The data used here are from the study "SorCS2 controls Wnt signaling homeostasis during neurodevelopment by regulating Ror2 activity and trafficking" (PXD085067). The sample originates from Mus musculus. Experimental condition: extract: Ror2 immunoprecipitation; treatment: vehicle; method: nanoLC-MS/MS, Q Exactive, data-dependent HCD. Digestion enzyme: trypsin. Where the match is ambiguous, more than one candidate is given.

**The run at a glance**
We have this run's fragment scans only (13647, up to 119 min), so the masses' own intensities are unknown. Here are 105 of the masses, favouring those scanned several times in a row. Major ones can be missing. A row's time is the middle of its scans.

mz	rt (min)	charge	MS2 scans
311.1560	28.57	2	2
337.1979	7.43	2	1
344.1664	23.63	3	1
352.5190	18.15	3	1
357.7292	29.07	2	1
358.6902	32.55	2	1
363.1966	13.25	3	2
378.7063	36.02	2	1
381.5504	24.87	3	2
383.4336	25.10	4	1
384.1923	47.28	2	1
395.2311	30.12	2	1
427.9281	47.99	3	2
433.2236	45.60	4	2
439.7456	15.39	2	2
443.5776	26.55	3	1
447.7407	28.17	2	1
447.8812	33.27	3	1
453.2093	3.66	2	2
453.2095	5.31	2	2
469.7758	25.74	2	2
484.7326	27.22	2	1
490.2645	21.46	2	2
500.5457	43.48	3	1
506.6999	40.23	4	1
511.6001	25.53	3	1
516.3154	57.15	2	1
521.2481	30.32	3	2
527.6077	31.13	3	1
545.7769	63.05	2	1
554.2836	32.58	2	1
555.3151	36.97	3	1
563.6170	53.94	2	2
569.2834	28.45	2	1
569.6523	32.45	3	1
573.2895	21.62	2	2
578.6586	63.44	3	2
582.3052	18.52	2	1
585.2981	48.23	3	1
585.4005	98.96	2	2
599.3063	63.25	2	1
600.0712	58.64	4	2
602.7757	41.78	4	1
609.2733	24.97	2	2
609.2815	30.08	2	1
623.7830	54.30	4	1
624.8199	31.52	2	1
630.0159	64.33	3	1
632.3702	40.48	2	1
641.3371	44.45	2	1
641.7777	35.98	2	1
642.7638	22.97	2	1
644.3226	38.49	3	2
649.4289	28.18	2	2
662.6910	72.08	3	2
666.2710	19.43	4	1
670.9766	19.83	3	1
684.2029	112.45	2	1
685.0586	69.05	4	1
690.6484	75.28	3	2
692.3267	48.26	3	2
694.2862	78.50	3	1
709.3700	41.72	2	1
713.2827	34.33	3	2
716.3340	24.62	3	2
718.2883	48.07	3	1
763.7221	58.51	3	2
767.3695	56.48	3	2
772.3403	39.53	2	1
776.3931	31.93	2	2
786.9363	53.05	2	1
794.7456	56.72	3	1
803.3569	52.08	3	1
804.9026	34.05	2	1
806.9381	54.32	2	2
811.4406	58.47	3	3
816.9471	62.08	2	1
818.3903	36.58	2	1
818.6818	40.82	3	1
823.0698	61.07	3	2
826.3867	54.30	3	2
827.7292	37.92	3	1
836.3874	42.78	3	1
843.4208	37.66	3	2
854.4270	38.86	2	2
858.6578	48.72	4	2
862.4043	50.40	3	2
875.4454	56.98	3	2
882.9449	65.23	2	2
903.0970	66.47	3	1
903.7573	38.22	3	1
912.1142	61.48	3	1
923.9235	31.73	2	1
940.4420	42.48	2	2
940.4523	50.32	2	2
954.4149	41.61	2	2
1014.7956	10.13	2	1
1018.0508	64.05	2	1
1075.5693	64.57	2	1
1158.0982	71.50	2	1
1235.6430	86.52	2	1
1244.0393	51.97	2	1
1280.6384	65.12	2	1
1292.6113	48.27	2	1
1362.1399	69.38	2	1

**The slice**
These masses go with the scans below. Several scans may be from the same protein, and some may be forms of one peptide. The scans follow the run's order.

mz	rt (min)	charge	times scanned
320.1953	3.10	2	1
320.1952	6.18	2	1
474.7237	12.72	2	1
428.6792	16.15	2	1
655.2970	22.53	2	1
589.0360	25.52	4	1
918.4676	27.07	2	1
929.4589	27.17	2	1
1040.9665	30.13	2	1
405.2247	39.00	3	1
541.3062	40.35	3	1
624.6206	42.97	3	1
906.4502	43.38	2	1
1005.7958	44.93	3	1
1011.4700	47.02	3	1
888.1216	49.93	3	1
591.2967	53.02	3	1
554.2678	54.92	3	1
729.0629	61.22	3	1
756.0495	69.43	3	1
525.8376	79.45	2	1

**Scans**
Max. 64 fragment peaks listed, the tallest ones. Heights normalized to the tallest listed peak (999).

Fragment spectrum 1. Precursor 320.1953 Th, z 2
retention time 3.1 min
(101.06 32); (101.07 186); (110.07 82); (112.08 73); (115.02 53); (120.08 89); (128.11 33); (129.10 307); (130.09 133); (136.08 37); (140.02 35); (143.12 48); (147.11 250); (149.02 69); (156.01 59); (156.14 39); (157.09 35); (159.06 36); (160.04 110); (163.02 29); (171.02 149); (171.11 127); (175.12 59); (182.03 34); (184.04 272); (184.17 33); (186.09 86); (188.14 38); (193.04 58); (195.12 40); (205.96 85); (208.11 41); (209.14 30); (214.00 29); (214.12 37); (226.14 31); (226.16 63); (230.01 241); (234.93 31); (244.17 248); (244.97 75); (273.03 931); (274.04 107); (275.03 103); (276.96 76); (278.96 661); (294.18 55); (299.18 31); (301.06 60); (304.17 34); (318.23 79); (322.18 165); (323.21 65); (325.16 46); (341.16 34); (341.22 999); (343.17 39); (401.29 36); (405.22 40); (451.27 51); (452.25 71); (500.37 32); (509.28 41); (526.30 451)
Interpreted peaks:
  341.22 y3
  129.10 y1-H2O
  147.11 y1
  244.17 y2
  101.07 a2
  130.09 y1-NH3
  323.21 y3-H2O
  226.16 y2-H2O
  299.18 b4
Peptide: AGLGPPK, 55%
Source protein: Max-binding protein MNT (Mnt, O08789), if the peptide is right

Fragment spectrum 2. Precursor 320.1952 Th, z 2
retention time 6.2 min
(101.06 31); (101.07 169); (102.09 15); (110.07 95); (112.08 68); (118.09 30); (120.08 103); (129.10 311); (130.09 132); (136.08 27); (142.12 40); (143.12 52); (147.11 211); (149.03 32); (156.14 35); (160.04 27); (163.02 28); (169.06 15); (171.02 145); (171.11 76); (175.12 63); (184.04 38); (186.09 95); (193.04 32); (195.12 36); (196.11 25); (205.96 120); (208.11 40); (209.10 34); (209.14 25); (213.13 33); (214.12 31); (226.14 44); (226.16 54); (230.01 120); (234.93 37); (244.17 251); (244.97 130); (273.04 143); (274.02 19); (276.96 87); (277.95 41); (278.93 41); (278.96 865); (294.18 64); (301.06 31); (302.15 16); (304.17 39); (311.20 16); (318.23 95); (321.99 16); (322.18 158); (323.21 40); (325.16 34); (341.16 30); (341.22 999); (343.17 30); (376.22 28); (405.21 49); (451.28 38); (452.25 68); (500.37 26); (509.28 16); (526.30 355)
Interpreted peaks:
  341.22 y3
  129.10 y1-H2O
  244.17 y2
  147.11 y1
  101.07 a2
  130.09 y1-NH3
  226.16 y2-H2O
Peptide: AGLGPPK, 55%
Source protein: Max-binding protein MNT (Mnt, O08789), if the peptide is right

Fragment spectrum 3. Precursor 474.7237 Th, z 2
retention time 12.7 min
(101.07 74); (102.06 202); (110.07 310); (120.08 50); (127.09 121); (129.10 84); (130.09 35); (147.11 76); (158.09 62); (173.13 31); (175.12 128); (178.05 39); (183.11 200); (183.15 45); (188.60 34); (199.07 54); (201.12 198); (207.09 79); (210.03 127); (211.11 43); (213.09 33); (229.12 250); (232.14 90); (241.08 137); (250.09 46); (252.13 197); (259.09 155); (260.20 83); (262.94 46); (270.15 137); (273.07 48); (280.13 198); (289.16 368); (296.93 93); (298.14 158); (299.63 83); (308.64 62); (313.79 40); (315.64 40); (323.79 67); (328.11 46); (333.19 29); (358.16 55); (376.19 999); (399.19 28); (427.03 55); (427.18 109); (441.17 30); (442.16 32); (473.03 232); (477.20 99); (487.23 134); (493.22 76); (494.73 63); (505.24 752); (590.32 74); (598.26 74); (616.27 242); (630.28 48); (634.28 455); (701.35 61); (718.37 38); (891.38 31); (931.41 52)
Interpreted peaks:
  376.19 y4
  505.24 y5
  634.28 y6
  289.16 y3
  229.12 VE internal
  616.27 y6-H2O
  102.06 immonium E
  201.12 VE-CO internal
  298.14 b3-NH3
  259.09 EE internal
  241.08 EE-H2O internal
  487.23 y5-H2O
  175.12 y1
  427.18 b4-NH3
  232.14 y2
  101.07 a1
  158.09 y1-NH3
  308.64 y6-H2O++
  358.16 VEE internal
  199.07 b2-NH3
  211.11 VE-H2O internal
  188.60 y4++
Peptide: QSVEESGGR, 99%

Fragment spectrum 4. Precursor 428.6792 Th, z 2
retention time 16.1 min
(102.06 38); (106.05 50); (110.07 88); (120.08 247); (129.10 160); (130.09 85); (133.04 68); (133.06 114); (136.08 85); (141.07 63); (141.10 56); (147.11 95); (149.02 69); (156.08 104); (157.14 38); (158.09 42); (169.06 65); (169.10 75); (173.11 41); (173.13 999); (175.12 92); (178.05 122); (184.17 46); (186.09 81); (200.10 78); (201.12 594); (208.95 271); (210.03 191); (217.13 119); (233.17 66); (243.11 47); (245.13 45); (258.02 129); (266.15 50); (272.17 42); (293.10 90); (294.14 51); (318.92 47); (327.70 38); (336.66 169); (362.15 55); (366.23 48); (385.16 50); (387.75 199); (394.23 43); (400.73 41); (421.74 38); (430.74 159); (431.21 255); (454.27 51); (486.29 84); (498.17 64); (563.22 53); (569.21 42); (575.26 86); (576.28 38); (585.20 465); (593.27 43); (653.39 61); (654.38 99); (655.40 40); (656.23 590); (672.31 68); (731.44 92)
Interpreted peaks: -
Peptide: no reliable match

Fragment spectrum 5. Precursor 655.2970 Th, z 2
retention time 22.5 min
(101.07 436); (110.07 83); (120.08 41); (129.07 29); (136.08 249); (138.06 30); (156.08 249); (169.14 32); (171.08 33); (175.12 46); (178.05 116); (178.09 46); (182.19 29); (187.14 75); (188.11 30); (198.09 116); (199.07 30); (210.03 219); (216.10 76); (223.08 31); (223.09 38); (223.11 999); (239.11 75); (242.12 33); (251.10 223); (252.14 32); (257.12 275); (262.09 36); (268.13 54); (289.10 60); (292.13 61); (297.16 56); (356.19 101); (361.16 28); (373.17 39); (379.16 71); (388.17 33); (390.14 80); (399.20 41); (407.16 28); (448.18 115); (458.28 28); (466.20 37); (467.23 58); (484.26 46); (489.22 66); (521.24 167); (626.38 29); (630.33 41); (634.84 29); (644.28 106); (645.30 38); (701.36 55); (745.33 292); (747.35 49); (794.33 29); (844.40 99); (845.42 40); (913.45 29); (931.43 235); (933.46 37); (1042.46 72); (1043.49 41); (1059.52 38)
Interpreted peaks:
  223.11 a2
  101.07 immonium Q
  745.33 y6
  257.12 y2
  156.08 y1
  136.08 immonium Y
  931.43 y8
  251.10 b2
  521.24 y9-H2O++
  198.09 QS-H2O internal
  448.18 b4-H2O
  644.28 y5
  356.19 y3
  844.40 y7
  110.07 immonium H
  390.14 TC(cam)Q internal
  216.10 QS internal
  239.11 y2-H2O
  1042.46 y9-NH3
  379.16 b3
  489.22 VTC(cam)Q internal
  292.13 YQ internal
  289.10 C(cam)Q internal
  467.23 y4-NH3
  484.26 y4
  373.17 y6++
  466.20 b4
  262.09 TC(cam) internal
  361.16 b3-H2O
Peptide: SYQSVTC(cam)QVTH, 99%

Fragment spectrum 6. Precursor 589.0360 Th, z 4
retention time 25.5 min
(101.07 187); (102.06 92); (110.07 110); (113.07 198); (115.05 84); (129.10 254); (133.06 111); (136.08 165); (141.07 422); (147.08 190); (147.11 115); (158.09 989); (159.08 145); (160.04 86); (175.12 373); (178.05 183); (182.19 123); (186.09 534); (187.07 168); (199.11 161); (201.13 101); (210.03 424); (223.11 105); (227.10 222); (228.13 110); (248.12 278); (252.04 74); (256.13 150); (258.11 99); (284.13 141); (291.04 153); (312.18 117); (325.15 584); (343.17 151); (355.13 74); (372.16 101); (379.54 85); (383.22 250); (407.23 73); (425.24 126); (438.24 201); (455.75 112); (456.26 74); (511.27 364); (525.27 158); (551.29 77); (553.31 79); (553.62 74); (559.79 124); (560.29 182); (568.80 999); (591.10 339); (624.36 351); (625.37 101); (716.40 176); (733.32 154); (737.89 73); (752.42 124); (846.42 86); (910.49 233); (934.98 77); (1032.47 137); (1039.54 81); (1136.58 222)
Interpreted peaks:
  568.80 y10++
  158.09 a2
  186.09 b2
  141.07 GT-H2O internal
  175.12 y1
  511.27 y4
  624.36 y5
  383.22 y3
  910.49 y8
  1136.58 y10
  227.10 PE internal
  101.07 immonium Q
  560.29 y10-NH3++
  187.07 GE internal
  199.11 PE-CO internal
  159.08 GT internal
  284.13 PEG internal
  559.79 y10-H2O++
  752.42 y6
  312.18 y2
  455.75 y8++
  110.07 immonium H
  372.16 b4
  102.06 immonium E
  379.54 y10+++
  1039.54 y9
  355.13 b4-NH3
Peptide: NAGEIGEM(ox)KDGVPEGTQLQAHR, 99%
Source protein: a variant or close relative of Y-box-binding protein 3 (Ybx3, Q9JKB3)

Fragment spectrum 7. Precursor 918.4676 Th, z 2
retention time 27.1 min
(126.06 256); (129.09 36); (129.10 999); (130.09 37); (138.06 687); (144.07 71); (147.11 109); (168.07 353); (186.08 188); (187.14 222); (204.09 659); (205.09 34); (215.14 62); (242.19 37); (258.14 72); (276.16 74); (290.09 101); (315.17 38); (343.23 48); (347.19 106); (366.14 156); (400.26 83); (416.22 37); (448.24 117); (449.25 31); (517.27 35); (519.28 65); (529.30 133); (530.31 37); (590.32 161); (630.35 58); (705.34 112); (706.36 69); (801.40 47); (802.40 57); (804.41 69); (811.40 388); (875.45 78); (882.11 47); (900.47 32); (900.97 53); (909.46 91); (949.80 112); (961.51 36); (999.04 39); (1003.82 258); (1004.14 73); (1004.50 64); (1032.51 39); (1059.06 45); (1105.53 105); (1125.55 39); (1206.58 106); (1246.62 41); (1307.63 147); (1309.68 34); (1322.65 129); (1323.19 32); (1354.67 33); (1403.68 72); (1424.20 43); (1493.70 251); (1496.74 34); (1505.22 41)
Interpreted peaks:
  129.10 y1-H2O
  811.40 y16++
  1493.70 y15
  187.14 a2
  590.32 y6
  1307.63 y13
  529.30 b5
  448.24 y4
  705.34 y7
  147.11 y1
  1206.58 y12
  347.19 y3
  1105.53 y11
  909.46 precursor-H2O++
  400.26 b4
  875.45 y9
  276.16 y2
  258.14 y2-H2O
  804.41 y8
  519.28 y5
  1004.50 y10
  215.14 b2
  630.35 b6
  802.40 y16-H2O++
  343.23 b3
  1246.62 b12
  1032.51 b10
  130.09 y1-NH3
Peptide: TLKGETTTEAVDAATAEK, 99%
Source protein: Immunoglobulin G-binding protein G (spg, P06654, Streptococcus sp.), a common contaminant

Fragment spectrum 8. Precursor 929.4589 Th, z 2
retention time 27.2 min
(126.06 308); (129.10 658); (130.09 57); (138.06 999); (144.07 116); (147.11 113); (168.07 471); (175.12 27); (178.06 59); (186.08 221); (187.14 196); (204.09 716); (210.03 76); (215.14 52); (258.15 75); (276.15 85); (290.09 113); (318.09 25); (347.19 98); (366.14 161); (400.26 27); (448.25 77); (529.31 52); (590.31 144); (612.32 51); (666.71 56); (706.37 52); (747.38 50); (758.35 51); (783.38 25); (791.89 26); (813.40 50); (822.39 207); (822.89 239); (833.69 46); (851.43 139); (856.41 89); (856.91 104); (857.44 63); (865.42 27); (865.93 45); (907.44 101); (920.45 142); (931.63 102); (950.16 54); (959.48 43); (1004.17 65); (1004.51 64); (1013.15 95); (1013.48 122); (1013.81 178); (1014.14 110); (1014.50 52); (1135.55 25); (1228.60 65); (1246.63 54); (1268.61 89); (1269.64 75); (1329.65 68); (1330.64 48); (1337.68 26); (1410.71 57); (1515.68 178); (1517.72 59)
Relative to scan 7, this peptide measures about 21.98 Da heavier. The peaks in common include scan 7's b2, b4, y1, y2, y3, y4, y6 and y10. Shifted by that mass, divided by the ion's charge: scan 7's b12 to 1268.61, y15 to 1515.68, y16++ to 822.39.
Interpreted peaks:
  129.10 y1-H2O
  822.89 y16++ M+1
  822.39 y16++
  187.14 a2
  1515.68 y15
  590.31 y6
  920.45 precursor-H2O++
  147.11 y1
  347.19 y3
  856.41 b17++
  1268.61 b12
  276.15 y2
  448.25 y4
  258.15 y2-H2O
  1004.51 y10
  857.44 y9-H2O
  1410.71 b14
  130.09 y1-NH3
  215.14 b2
  758.35 y15++
  813.40 y16-H2O++
  747.38 b15-H2O++
  400.26 b4
  791.89 b16++
  783.38 b16-NH3++
  1135.55 b11-H2O
Peptide: TLKGETTTEAVDAATAEK and a sodium ion in place of a proton (+21.982 Da), position not fixed by the fragments, 90%
Source protein: Immunoglobulin G-binding protein G (spg, P06654, Streptococcus sp.), a common contaminant

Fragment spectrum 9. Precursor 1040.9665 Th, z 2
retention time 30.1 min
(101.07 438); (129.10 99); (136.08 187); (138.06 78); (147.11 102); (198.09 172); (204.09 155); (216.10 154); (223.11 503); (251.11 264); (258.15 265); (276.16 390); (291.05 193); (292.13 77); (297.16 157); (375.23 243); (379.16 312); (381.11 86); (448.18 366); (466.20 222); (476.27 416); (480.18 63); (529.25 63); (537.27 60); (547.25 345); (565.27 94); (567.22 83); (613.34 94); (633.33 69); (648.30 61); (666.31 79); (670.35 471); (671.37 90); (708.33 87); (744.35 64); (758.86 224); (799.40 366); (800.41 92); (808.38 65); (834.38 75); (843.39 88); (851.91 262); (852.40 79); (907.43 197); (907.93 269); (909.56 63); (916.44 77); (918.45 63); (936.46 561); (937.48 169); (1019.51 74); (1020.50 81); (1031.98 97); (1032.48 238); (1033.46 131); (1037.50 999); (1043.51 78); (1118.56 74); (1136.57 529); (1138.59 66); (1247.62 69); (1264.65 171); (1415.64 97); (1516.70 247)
Relative to scan 5, this peptide measures about 771.34 Da heavier. Recurring here: that scan's b2, b3 and b4. Shifted by that mass, divided by the ion's charge: that scan's y5 to 1415.64 (y12 here), y6 to 1516.70 (y13 here), y6++ to 758.86 (y13++ here).
Interpreted peaks:
  1037.50 y9
  936.46 y8
  1136.57 y10
  223.11 a2
  670.35 y6
  101.07 immonium Q
  476.27 y4
  276.16 y2
  799.40 y7
  448.18 b4-H2O
  547.25 b5-H2O
  379.16 b3
  907.93 y16-NH3++ M+1
  258.15 y2-H2O
  251.11 b2
  851.91 y15++
  1516.70 y13
  375.23 y3
  1032.48 precursor-NH3++
  758.86 y13++
  466.20 b4
  907.43 y16-NH3++
  136.08 immonium Y
  198.09 QS-H2O internal
  1264.65 y11
  216.10 QS internal
  147.11 y1
  129.10 y1-H2O
  1415.64 y12
  1031.98 precursor-H2O++
  613.34 y5
  565.27 b5
  843.39 y15-NH3++
  708.33 y12++
  381.11 TC(triox)Q internal
  1020.50 y9-NH3
  666.31 b6
  292.13 YQ internal
  1019.51 y9-H2O
  1118.56 y10-H2O
  1247.62 y11-NH3
  808.38 y14++
  918.45 y8-H2O
  480.18 VTC(triox)Q internal
  648.30 b6-H2O
  537.27 a5
Peptide: SYQSVTC(triox)QVTHEGHTVEK, 90%

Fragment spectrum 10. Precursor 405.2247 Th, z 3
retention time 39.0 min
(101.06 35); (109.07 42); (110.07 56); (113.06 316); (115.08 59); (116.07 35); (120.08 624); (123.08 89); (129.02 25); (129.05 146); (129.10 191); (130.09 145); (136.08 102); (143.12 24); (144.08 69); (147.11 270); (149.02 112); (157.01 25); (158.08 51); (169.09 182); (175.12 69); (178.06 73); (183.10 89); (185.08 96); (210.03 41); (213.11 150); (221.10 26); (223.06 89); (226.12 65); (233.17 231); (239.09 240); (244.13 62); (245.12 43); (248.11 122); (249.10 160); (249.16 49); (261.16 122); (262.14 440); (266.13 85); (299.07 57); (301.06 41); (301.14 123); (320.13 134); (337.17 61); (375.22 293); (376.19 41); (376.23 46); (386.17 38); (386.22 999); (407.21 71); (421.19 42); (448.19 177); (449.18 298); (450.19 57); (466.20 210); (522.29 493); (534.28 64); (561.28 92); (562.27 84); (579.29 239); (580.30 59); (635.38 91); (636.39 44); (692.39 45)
Interpreted peaks:
  120.08 immonium F
  522.29 y4
  262.14 y2
  449.18 b4-NH3
  375.22 y3
  147.11 y1
  579.29 b5
  233.17 LF-CO internal
  466.20 b4
  129.10 y1-H2O
  169.09 b3++
  448.19 b4-H2O
  249.10 b2-NH3
  130.09 y1-NH3
  320.13 b3-NH3
  261.16 LF internal
  248.11 b2-H2O
  561.28 b5-H2O
  635.38 y5
  266.13 b2
  534.28 b9++
  337.17 b3
  110.07 immonium H
  245.12 y2-NH3
Peptide: QHAEILFLDK, 99%
Source protein: DNA dC->dU-editing enzyme APOBEC-3 (Apobec3, Q99J72)

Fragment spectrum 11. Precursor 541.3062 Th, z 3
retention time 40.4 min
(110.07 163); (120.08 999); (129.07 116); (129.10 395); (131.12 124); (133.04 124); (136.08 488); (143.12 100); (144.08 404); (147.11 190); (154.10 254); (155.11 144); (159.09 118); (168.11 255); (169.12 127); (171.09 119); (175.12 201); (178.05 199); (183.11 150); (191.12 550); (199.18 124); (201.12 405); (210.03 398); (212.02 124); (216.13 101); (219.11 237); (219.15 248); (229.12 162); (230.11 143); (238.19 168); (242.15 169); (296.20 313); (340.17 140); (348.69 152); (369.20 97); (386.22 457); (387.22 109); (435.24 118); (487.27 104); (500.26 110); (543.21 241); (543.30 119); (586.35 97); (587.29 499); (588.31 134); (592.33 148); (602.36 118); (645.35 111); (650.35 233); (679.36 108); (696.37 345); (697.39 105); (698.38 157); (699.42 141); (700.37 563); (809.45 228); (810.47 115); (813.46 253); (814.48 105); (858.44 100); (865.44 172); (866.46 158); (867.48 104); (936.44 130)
Interpreted peaks:
  700.37 y7
  587.29 y6
  386.22 y4
  201.12 a2
  696.37 b6
  813.46 y8
  809.45 b7
  175.12 y1
  229.12 b2
  348.69 b6++
  340.17 b6-NH3++
  500.26 y5
Peptide: DLKPQNILLSNPGGR, 99%
Source protein: Serine/threonine-protein kinase ULK1 (Ulk1, O70405)

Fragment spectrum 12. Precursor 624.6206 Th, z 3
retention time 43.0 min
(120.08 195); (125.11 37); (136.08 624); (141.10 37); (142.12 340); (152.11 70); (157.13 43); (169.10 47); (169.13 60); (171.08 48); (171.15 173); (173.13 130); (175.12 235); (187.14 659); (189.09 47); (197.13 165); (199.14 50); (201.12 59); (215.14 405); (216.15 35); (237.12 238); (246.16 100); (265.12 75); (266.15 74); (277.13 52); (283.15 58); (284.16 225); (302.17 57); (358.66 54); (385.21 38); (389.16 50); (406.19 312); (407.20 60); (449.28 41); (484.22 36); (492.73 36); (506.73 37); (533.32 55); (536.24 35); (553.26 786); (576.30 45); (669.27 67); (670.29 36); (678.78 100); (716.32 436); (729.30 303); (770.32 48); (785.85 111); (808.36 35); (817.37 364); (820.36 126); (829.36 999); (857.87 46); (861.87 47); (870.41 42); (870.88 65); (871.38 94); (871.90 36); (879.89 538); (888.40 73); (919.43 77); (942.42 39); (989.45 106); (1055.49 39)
Interpreted peaks: -
Peptide: no peptide assigned

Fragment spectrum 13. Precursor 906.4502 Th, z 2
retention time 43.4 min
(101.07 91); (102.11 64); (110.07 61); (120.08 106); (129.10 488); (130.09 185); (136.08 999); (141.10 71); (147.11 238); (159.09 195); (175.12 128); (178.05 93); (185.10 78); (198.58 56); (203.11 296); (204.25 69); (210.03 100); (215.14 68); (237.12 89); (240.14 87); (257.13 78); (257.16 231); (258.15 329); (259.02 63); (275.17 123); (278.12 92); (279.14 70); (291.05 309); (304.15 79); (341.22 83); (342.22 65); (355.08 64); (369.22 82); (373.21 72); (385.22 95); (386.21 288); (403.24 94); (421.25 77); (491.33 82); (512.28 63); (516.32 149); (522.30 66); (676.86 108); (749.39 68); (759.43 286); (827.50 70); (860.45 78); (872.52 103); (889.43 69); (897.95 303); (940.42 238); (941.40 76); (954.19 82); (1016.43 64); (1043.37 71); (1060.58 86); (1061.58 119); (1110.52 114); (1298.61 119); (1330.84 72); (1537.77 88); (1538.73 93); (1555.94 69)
Interpreted peaks: -
Peptide: no confident match

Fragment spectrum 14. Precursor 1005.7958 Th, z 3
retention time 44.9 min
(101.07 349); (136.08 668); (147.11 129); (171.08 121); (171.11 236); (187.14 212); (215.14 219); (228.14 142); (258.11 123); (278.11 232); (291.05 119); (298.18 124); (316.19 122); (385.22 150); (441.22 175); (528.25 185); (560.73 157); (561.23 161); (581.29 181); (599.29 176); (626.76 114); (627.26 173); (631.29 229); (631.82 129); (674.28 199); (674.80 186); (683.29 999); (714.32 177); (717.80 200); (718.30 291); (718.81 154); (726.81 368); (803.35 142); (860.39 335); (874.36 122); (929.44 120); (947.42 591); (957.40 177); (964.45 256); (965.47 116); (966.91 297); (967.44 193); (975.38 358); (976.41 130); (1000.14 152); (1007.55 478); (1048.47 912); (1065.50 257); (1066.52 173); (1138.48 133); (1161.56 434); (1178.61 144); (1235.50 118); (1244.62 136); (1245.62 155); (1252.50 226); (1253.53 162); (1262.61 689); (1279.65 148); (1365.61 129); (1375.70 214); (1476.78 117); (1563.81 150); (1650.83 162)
Interpreted peaks: -
Peptide: unidentified

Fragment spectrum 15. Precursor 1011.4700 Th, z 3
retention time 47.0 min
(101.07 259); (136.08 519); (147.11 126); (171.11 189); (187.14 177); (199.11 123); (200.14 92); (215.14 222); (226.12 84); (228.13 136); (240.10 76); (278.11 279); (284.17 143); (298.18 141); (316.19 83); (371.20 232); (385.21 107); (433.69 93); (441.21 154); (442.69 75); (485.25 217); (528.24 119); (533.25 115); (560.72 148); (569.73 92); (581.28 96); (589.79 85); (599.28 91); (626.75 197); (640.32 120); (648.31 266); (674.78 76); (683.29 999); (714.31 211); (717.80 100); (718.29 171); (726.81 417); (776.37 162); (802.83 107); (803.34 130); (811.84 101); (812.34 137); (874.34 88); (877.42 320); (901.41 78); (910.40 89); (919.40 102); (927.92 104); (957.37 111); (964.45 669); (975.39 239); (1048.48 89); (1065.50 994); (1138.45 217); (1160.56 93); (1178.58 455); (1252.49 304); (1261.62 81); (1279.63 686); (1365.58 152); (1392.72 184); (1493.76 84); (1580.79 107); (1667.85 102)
Interpreted peaks:
  1065.50 y9
  1279.63 y11
  964.45 y8
  136.08 immonium Y
  1178.58 y10
  877.42 y7
  1252.49 b11
  278.11 YN internal
  648.31 y5
  101.07 immonium Q
  975.39 b9
  371.20 y3
  215.14 TL internal
  485.25 y4
  1138.45 b10
  714.31 b7
  171.11 a2
  1392.72 y12
  187.14 TL-CO internal
  776.37 y6
  441.21 b4
  1365.58 b12
  284.17 y2
  298.18 TLT-H2O internal
  228.13 NL internal
  147.11 y1
  199.11 b2
  640.32 y11++
  528.24 b5
  533.25 y9++
  957.37 b9-H2O
  1580.79 y14
  581.28 y10-NH3++
  1160.56 y10-H2O
  200.14 NL-CO internal
  599.28 b6
  1048.48 y9-NH3
  874.34 b8
  589.79 y10++
  1493.76 y13
  226.12 PQ internal
  316.19 TLT internal
  1261.62 y11-H2O
Peptide: TPQNSADC(cam)TYNLSSTLTLTSTQYNSHK, 65%; PTQNSADC(cam)TYNLSSTLTLTSTQYNSHK, 35%

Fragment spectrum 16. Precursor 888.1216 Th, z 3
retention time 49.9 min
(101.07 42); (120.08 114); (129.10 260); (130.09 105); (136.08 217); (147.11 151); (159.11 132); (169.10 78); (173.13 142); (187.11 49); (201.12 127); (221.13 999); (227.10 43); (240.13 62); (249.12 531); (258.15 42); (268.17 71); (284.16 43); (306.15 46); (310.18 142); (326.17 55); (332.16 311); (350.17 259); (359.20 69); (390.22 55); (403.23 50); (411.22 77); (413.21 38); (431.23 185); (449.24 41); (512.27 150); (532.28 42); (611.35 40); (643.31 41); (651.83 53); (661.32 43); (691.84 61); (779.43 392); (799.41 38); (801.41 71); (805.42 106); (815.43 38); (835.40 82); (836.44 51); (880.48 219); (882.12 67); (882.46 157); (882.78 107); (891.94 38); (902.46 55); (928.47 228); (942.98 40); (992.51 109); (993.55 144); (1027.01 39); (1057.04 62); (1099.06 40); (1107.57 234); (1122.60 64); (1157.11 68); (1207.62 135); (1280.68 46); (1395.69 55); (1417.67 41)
Interpreted peaks:
  221.13 a2
  249.12 b2
  779.43 y7
  332.16 b3-H2O
  129.10 y1-H2O
  350.17 b3
  1107.57 y20++
  928.47 y17++
  880.48 y8
  136.08 immonium Y
  431.23 b4-H2O
  882.46 precursor-H2O+++ M+1
  147.11 y1
  512.27 y4
  310.18 y2
  173.13 TV-CO internal
  1207.62 y22++
  201.12 TV internal
  120.08 immonium F
  992.51 y18++
  805.42 y22+++
  130.09 y1-NH3
  835.40 b15++
  169.10 PA internal
  411.22 y3
  268.17 PAV internal
  1157.11 y21++
  882.12 precursor-H2O+++
  1122.60 y10
  1057.04 y19++
  240.13 EK-H2O internal
  691.84 b12++
  390.22 y7++
  326.17 PEV internal
  1280.68 y12
  227.10 PE internal
  661.32 b6-H2O
  258.15 EK internal
  532.28 b5-H2O
  449.24 b4
  1099.06 y20-NH3++
  891.94 b16++
Peptide: TFTVTEKPEVIDASELTPAVTTYK with a sodium ion in place of a proton (+21.982 Da); the site is not settled, 90%
Source protein: Immunoglobulin G-binding protein G (spg, P06654, Streptococcus sp.), a common contaminant

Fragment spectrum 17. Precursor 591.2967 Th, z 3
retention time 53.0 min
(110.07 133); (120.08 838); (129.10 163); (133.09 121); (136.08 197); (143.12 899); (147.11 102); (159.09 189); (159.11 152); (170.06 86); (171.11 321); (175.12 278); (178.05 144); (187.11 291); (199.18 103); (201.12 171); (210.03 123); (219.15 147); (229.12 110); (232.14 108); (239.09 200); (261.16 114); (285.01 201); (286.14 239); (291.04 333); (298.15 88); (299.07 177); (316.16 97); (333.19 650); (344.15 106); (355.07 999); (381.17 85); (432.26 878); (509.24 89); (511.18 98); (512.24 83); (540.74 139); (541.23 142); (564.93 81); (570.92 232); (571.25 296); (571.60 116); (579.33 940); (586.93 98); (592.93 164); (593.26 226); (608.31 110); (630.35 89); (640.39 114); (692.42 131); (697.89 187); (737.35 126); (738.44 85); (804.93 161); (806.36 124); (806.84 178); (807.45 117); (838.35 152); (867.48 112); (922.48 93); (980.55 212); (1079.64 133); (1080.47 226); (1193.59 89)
Interpreted peaks:
  579.33 y5
  432.26 y4
  120.08 immonium F
  333.19 y3
  175.12 y1
  1080.47 b9
  159.09 immonium W
  540.74 b9++
  110.07 immonium H
  807.45 y7
  232.14 y2
  316.16 y3-NH3
  509.24 b4
  381.17 b3
Peptide: WGHQVELDDLFVTGR, 99%
Source protein: U7 snRNA-associated Sm-like protein LSm10 (Lsm10, Q8QZX5)

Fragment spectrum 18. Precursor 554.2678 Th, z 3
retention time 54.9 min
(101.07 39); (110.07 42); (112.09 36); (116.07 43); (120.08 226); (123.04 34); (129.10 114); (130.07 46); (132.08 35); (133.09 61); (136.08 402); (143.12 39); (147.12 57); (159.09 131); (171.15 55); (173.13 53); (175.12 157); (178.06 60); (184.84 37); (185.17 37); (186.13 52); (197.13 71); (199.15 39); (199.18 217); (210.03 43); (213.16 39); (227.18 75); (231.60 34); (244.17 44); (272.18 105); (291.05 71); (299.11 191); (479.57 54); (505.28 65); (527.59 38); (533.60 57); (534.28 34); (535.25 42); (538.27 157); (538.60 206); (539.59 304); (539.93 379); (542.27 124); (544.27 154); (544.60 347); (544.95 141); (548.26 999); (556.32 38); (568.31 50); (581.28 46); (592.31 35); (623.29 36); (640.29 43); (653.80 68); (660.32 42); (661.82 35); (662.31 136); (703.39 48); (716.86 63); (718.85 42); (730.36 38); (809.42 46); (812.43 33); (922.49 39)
Interpreted peaks: -
Peptide: no confident match

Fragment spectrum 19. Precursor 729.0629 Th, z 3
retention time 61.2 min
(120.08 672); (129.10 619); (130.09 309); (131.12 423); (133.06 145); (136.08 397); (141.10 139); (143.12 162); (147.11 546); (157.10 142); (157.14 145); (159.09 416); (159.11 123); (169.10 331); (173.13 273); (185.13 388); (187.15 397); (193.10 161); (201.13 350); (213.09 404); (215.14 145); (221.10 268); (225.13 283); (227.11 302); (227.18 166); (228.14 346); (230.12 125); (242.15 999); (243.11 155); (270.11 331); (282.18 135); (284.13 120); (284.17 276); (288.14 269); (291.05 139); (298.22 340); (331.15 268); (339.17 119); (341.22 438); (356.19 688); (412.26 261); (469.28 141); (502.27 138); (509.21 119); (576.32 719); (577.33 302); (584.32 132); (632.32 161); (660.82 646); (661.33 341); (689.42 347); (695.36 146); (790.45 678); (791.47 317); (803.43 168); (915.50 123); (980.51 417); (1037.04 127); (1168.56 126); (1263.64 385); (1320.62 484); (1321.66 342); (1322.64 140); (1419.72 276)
Interpreted peaks:
  242.15 b2
  356.19 b3
  120.08 immonium F
  660.82 y12++
  129.10 y1-H2O
  147.11 y1
  1320.62 y12
  136.08 immonium Y
  130.09 y1-NH3
  225.13 b2-NH3
  284.17 y2
  695.36 y5
  469.28 b4
  915.50 y17++
  339.17 b3-NH3
Peptide: IQNLLALVGPDAGEVTYFHK, 90%
Source protein: Coiled-coil domain-containing protein 77 (Ccdc77, Q9CZH8)

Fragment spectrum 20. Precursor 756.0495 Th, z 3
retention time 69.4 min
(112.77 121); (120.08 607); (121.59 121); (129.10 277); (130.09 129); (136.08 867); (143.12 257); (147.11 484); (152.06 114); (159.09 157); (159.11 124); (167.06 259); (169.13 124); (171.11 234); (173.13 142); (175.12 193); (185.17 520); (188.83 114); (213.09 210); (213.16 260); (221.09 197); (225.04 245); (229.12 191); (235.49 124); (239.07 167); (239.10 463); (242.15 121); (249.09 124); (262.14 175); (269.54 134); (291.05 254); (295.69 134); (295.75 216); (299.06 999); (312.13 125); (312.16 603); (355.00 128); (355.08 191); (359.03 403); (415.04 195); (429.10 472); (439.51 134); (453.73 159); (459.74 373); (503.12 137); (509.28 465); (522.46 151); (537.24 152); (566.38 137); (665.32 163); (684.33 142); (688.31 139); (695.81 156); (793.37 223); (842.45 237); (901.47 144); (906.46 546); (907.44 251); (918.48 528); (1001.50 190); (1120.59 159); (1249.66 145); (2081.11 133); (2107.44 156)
Interpreted peaks:
  906.46 y7
  918.48 b8
  147.11 y1
  129.10 y1-H2O
  842.45 y7-CH4SO
  793.37 y6
  221.09 a2
  1001.50 y8-H2O
  262.14 y2
  1120.59 y9
  453.73 y7++
  537.24 y4
  688.31 b6-H2O
  130.09 y1-NH3
  249.09 b2
Peptide: TM(ox)QDITLVVETLLQQM(ox)QDK, 90%
Source protein: Heat shock factor-binding protein 1 (Hsbp1, Q9CQZ1)

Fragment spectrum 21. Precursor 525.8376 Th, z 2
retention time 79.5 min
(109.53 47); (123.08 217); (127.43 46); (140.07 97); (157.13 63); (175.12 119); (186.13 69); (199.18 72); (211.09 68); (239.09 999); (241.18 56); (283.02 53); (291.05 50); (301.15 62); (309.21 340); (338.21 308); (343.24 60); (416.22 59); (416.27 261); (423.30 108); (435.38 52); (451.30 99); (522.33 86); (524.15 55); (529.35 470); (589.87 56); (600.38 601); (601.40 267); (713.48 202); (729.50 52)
Interpreted peaks:
  600.38 y5
  529.35 y4
  338.21 b3
  416.27 y3
  713.48 y6
  175.12 y1
  423.30 a4
  451.30 b4
  522.33 b5
Peptide: (pyro)-QLLLALLQR, 99%
Source protein: Serine/threonine-protein kinase ULK1 (Ulk1, O70405)

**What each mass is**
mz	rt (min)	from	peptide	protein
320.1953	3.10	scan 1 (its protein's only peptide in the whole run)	AGLGPPK (uncertain)	Mnt, if the peptide is right (rests on one peptide)
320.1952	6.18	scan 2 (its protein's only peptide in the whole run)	AGLGPPK (uncertain)	Mnt, if the peptide is right (rests on one peptide)
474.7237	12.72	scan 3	QSVEESGGR	-
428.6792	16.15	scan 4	unknown	-
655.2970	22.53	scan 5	SYQSVTC(cam)QVTH	-
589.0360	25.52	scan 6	NAGEIGEM(ox)KDGVPEGTQLQAHR	a variant or close relative of Ybx3
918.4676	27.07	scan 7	TLKGETTTEAVDAATAEK	spg of Streptococcus sp., a contaminant
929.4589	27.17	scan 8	TLKGETTTEAVDAATAEK with a sodium ion in place of a proton (+21.982 Da); the site is not settled	spg of Streptococcus sp., a contaminant
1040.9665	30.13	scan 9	SYQSVTC(triox)QVTHEGHTVEK	-
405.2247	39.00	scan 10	QHAEILFLDK	Apobec3
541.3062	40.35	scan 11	DLKPQNILLSNPGGR	Ulk1
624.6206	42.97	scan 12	unknown	-
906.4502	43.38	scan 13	unknown	-
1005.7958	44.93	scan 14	unknown	-
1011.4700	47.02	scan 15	TPQNSADC(cam)TYNLSSTLTLTSTQYNSHK (uncertain)	-
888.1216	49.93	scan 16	TFTVTEKPEVIDASELTPAVTTYK with a sodium ion in place of a proton (+21.982 Da) (unlocalised)	spg of Streptococcus sp., a contaminant
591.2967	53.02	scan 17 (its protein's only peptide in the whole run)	WGHQVELDDLFVTGR	Lsm10 (rests on one peptide)
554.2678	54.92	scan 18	unknown	-
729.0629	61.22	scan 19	IQNLLALVGPDAGEVTYFHK	Ccdc77
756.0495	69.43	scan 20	TM(ox)QDITLVVETLLQQM(ox)QDK	Hsbp1
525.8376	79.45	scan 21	(pyro)-QLLLALLQR	Ulk1

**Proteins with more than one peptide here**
- Scans 7, 8 and 16: 2 peptides of Immunoglobulin G-binding protein G (spg, P06654, Streptococcus sp.), a common contaminant. These scans cover residues 237-254 and 277-300 of its 448 residues.
- Scans 11 and 21: 2 peptides of Serine/threonine-protein kinase ULK1 (Ulk1, O70405). These scans cover residues 138-152 and 253-261 of its 1051 residues.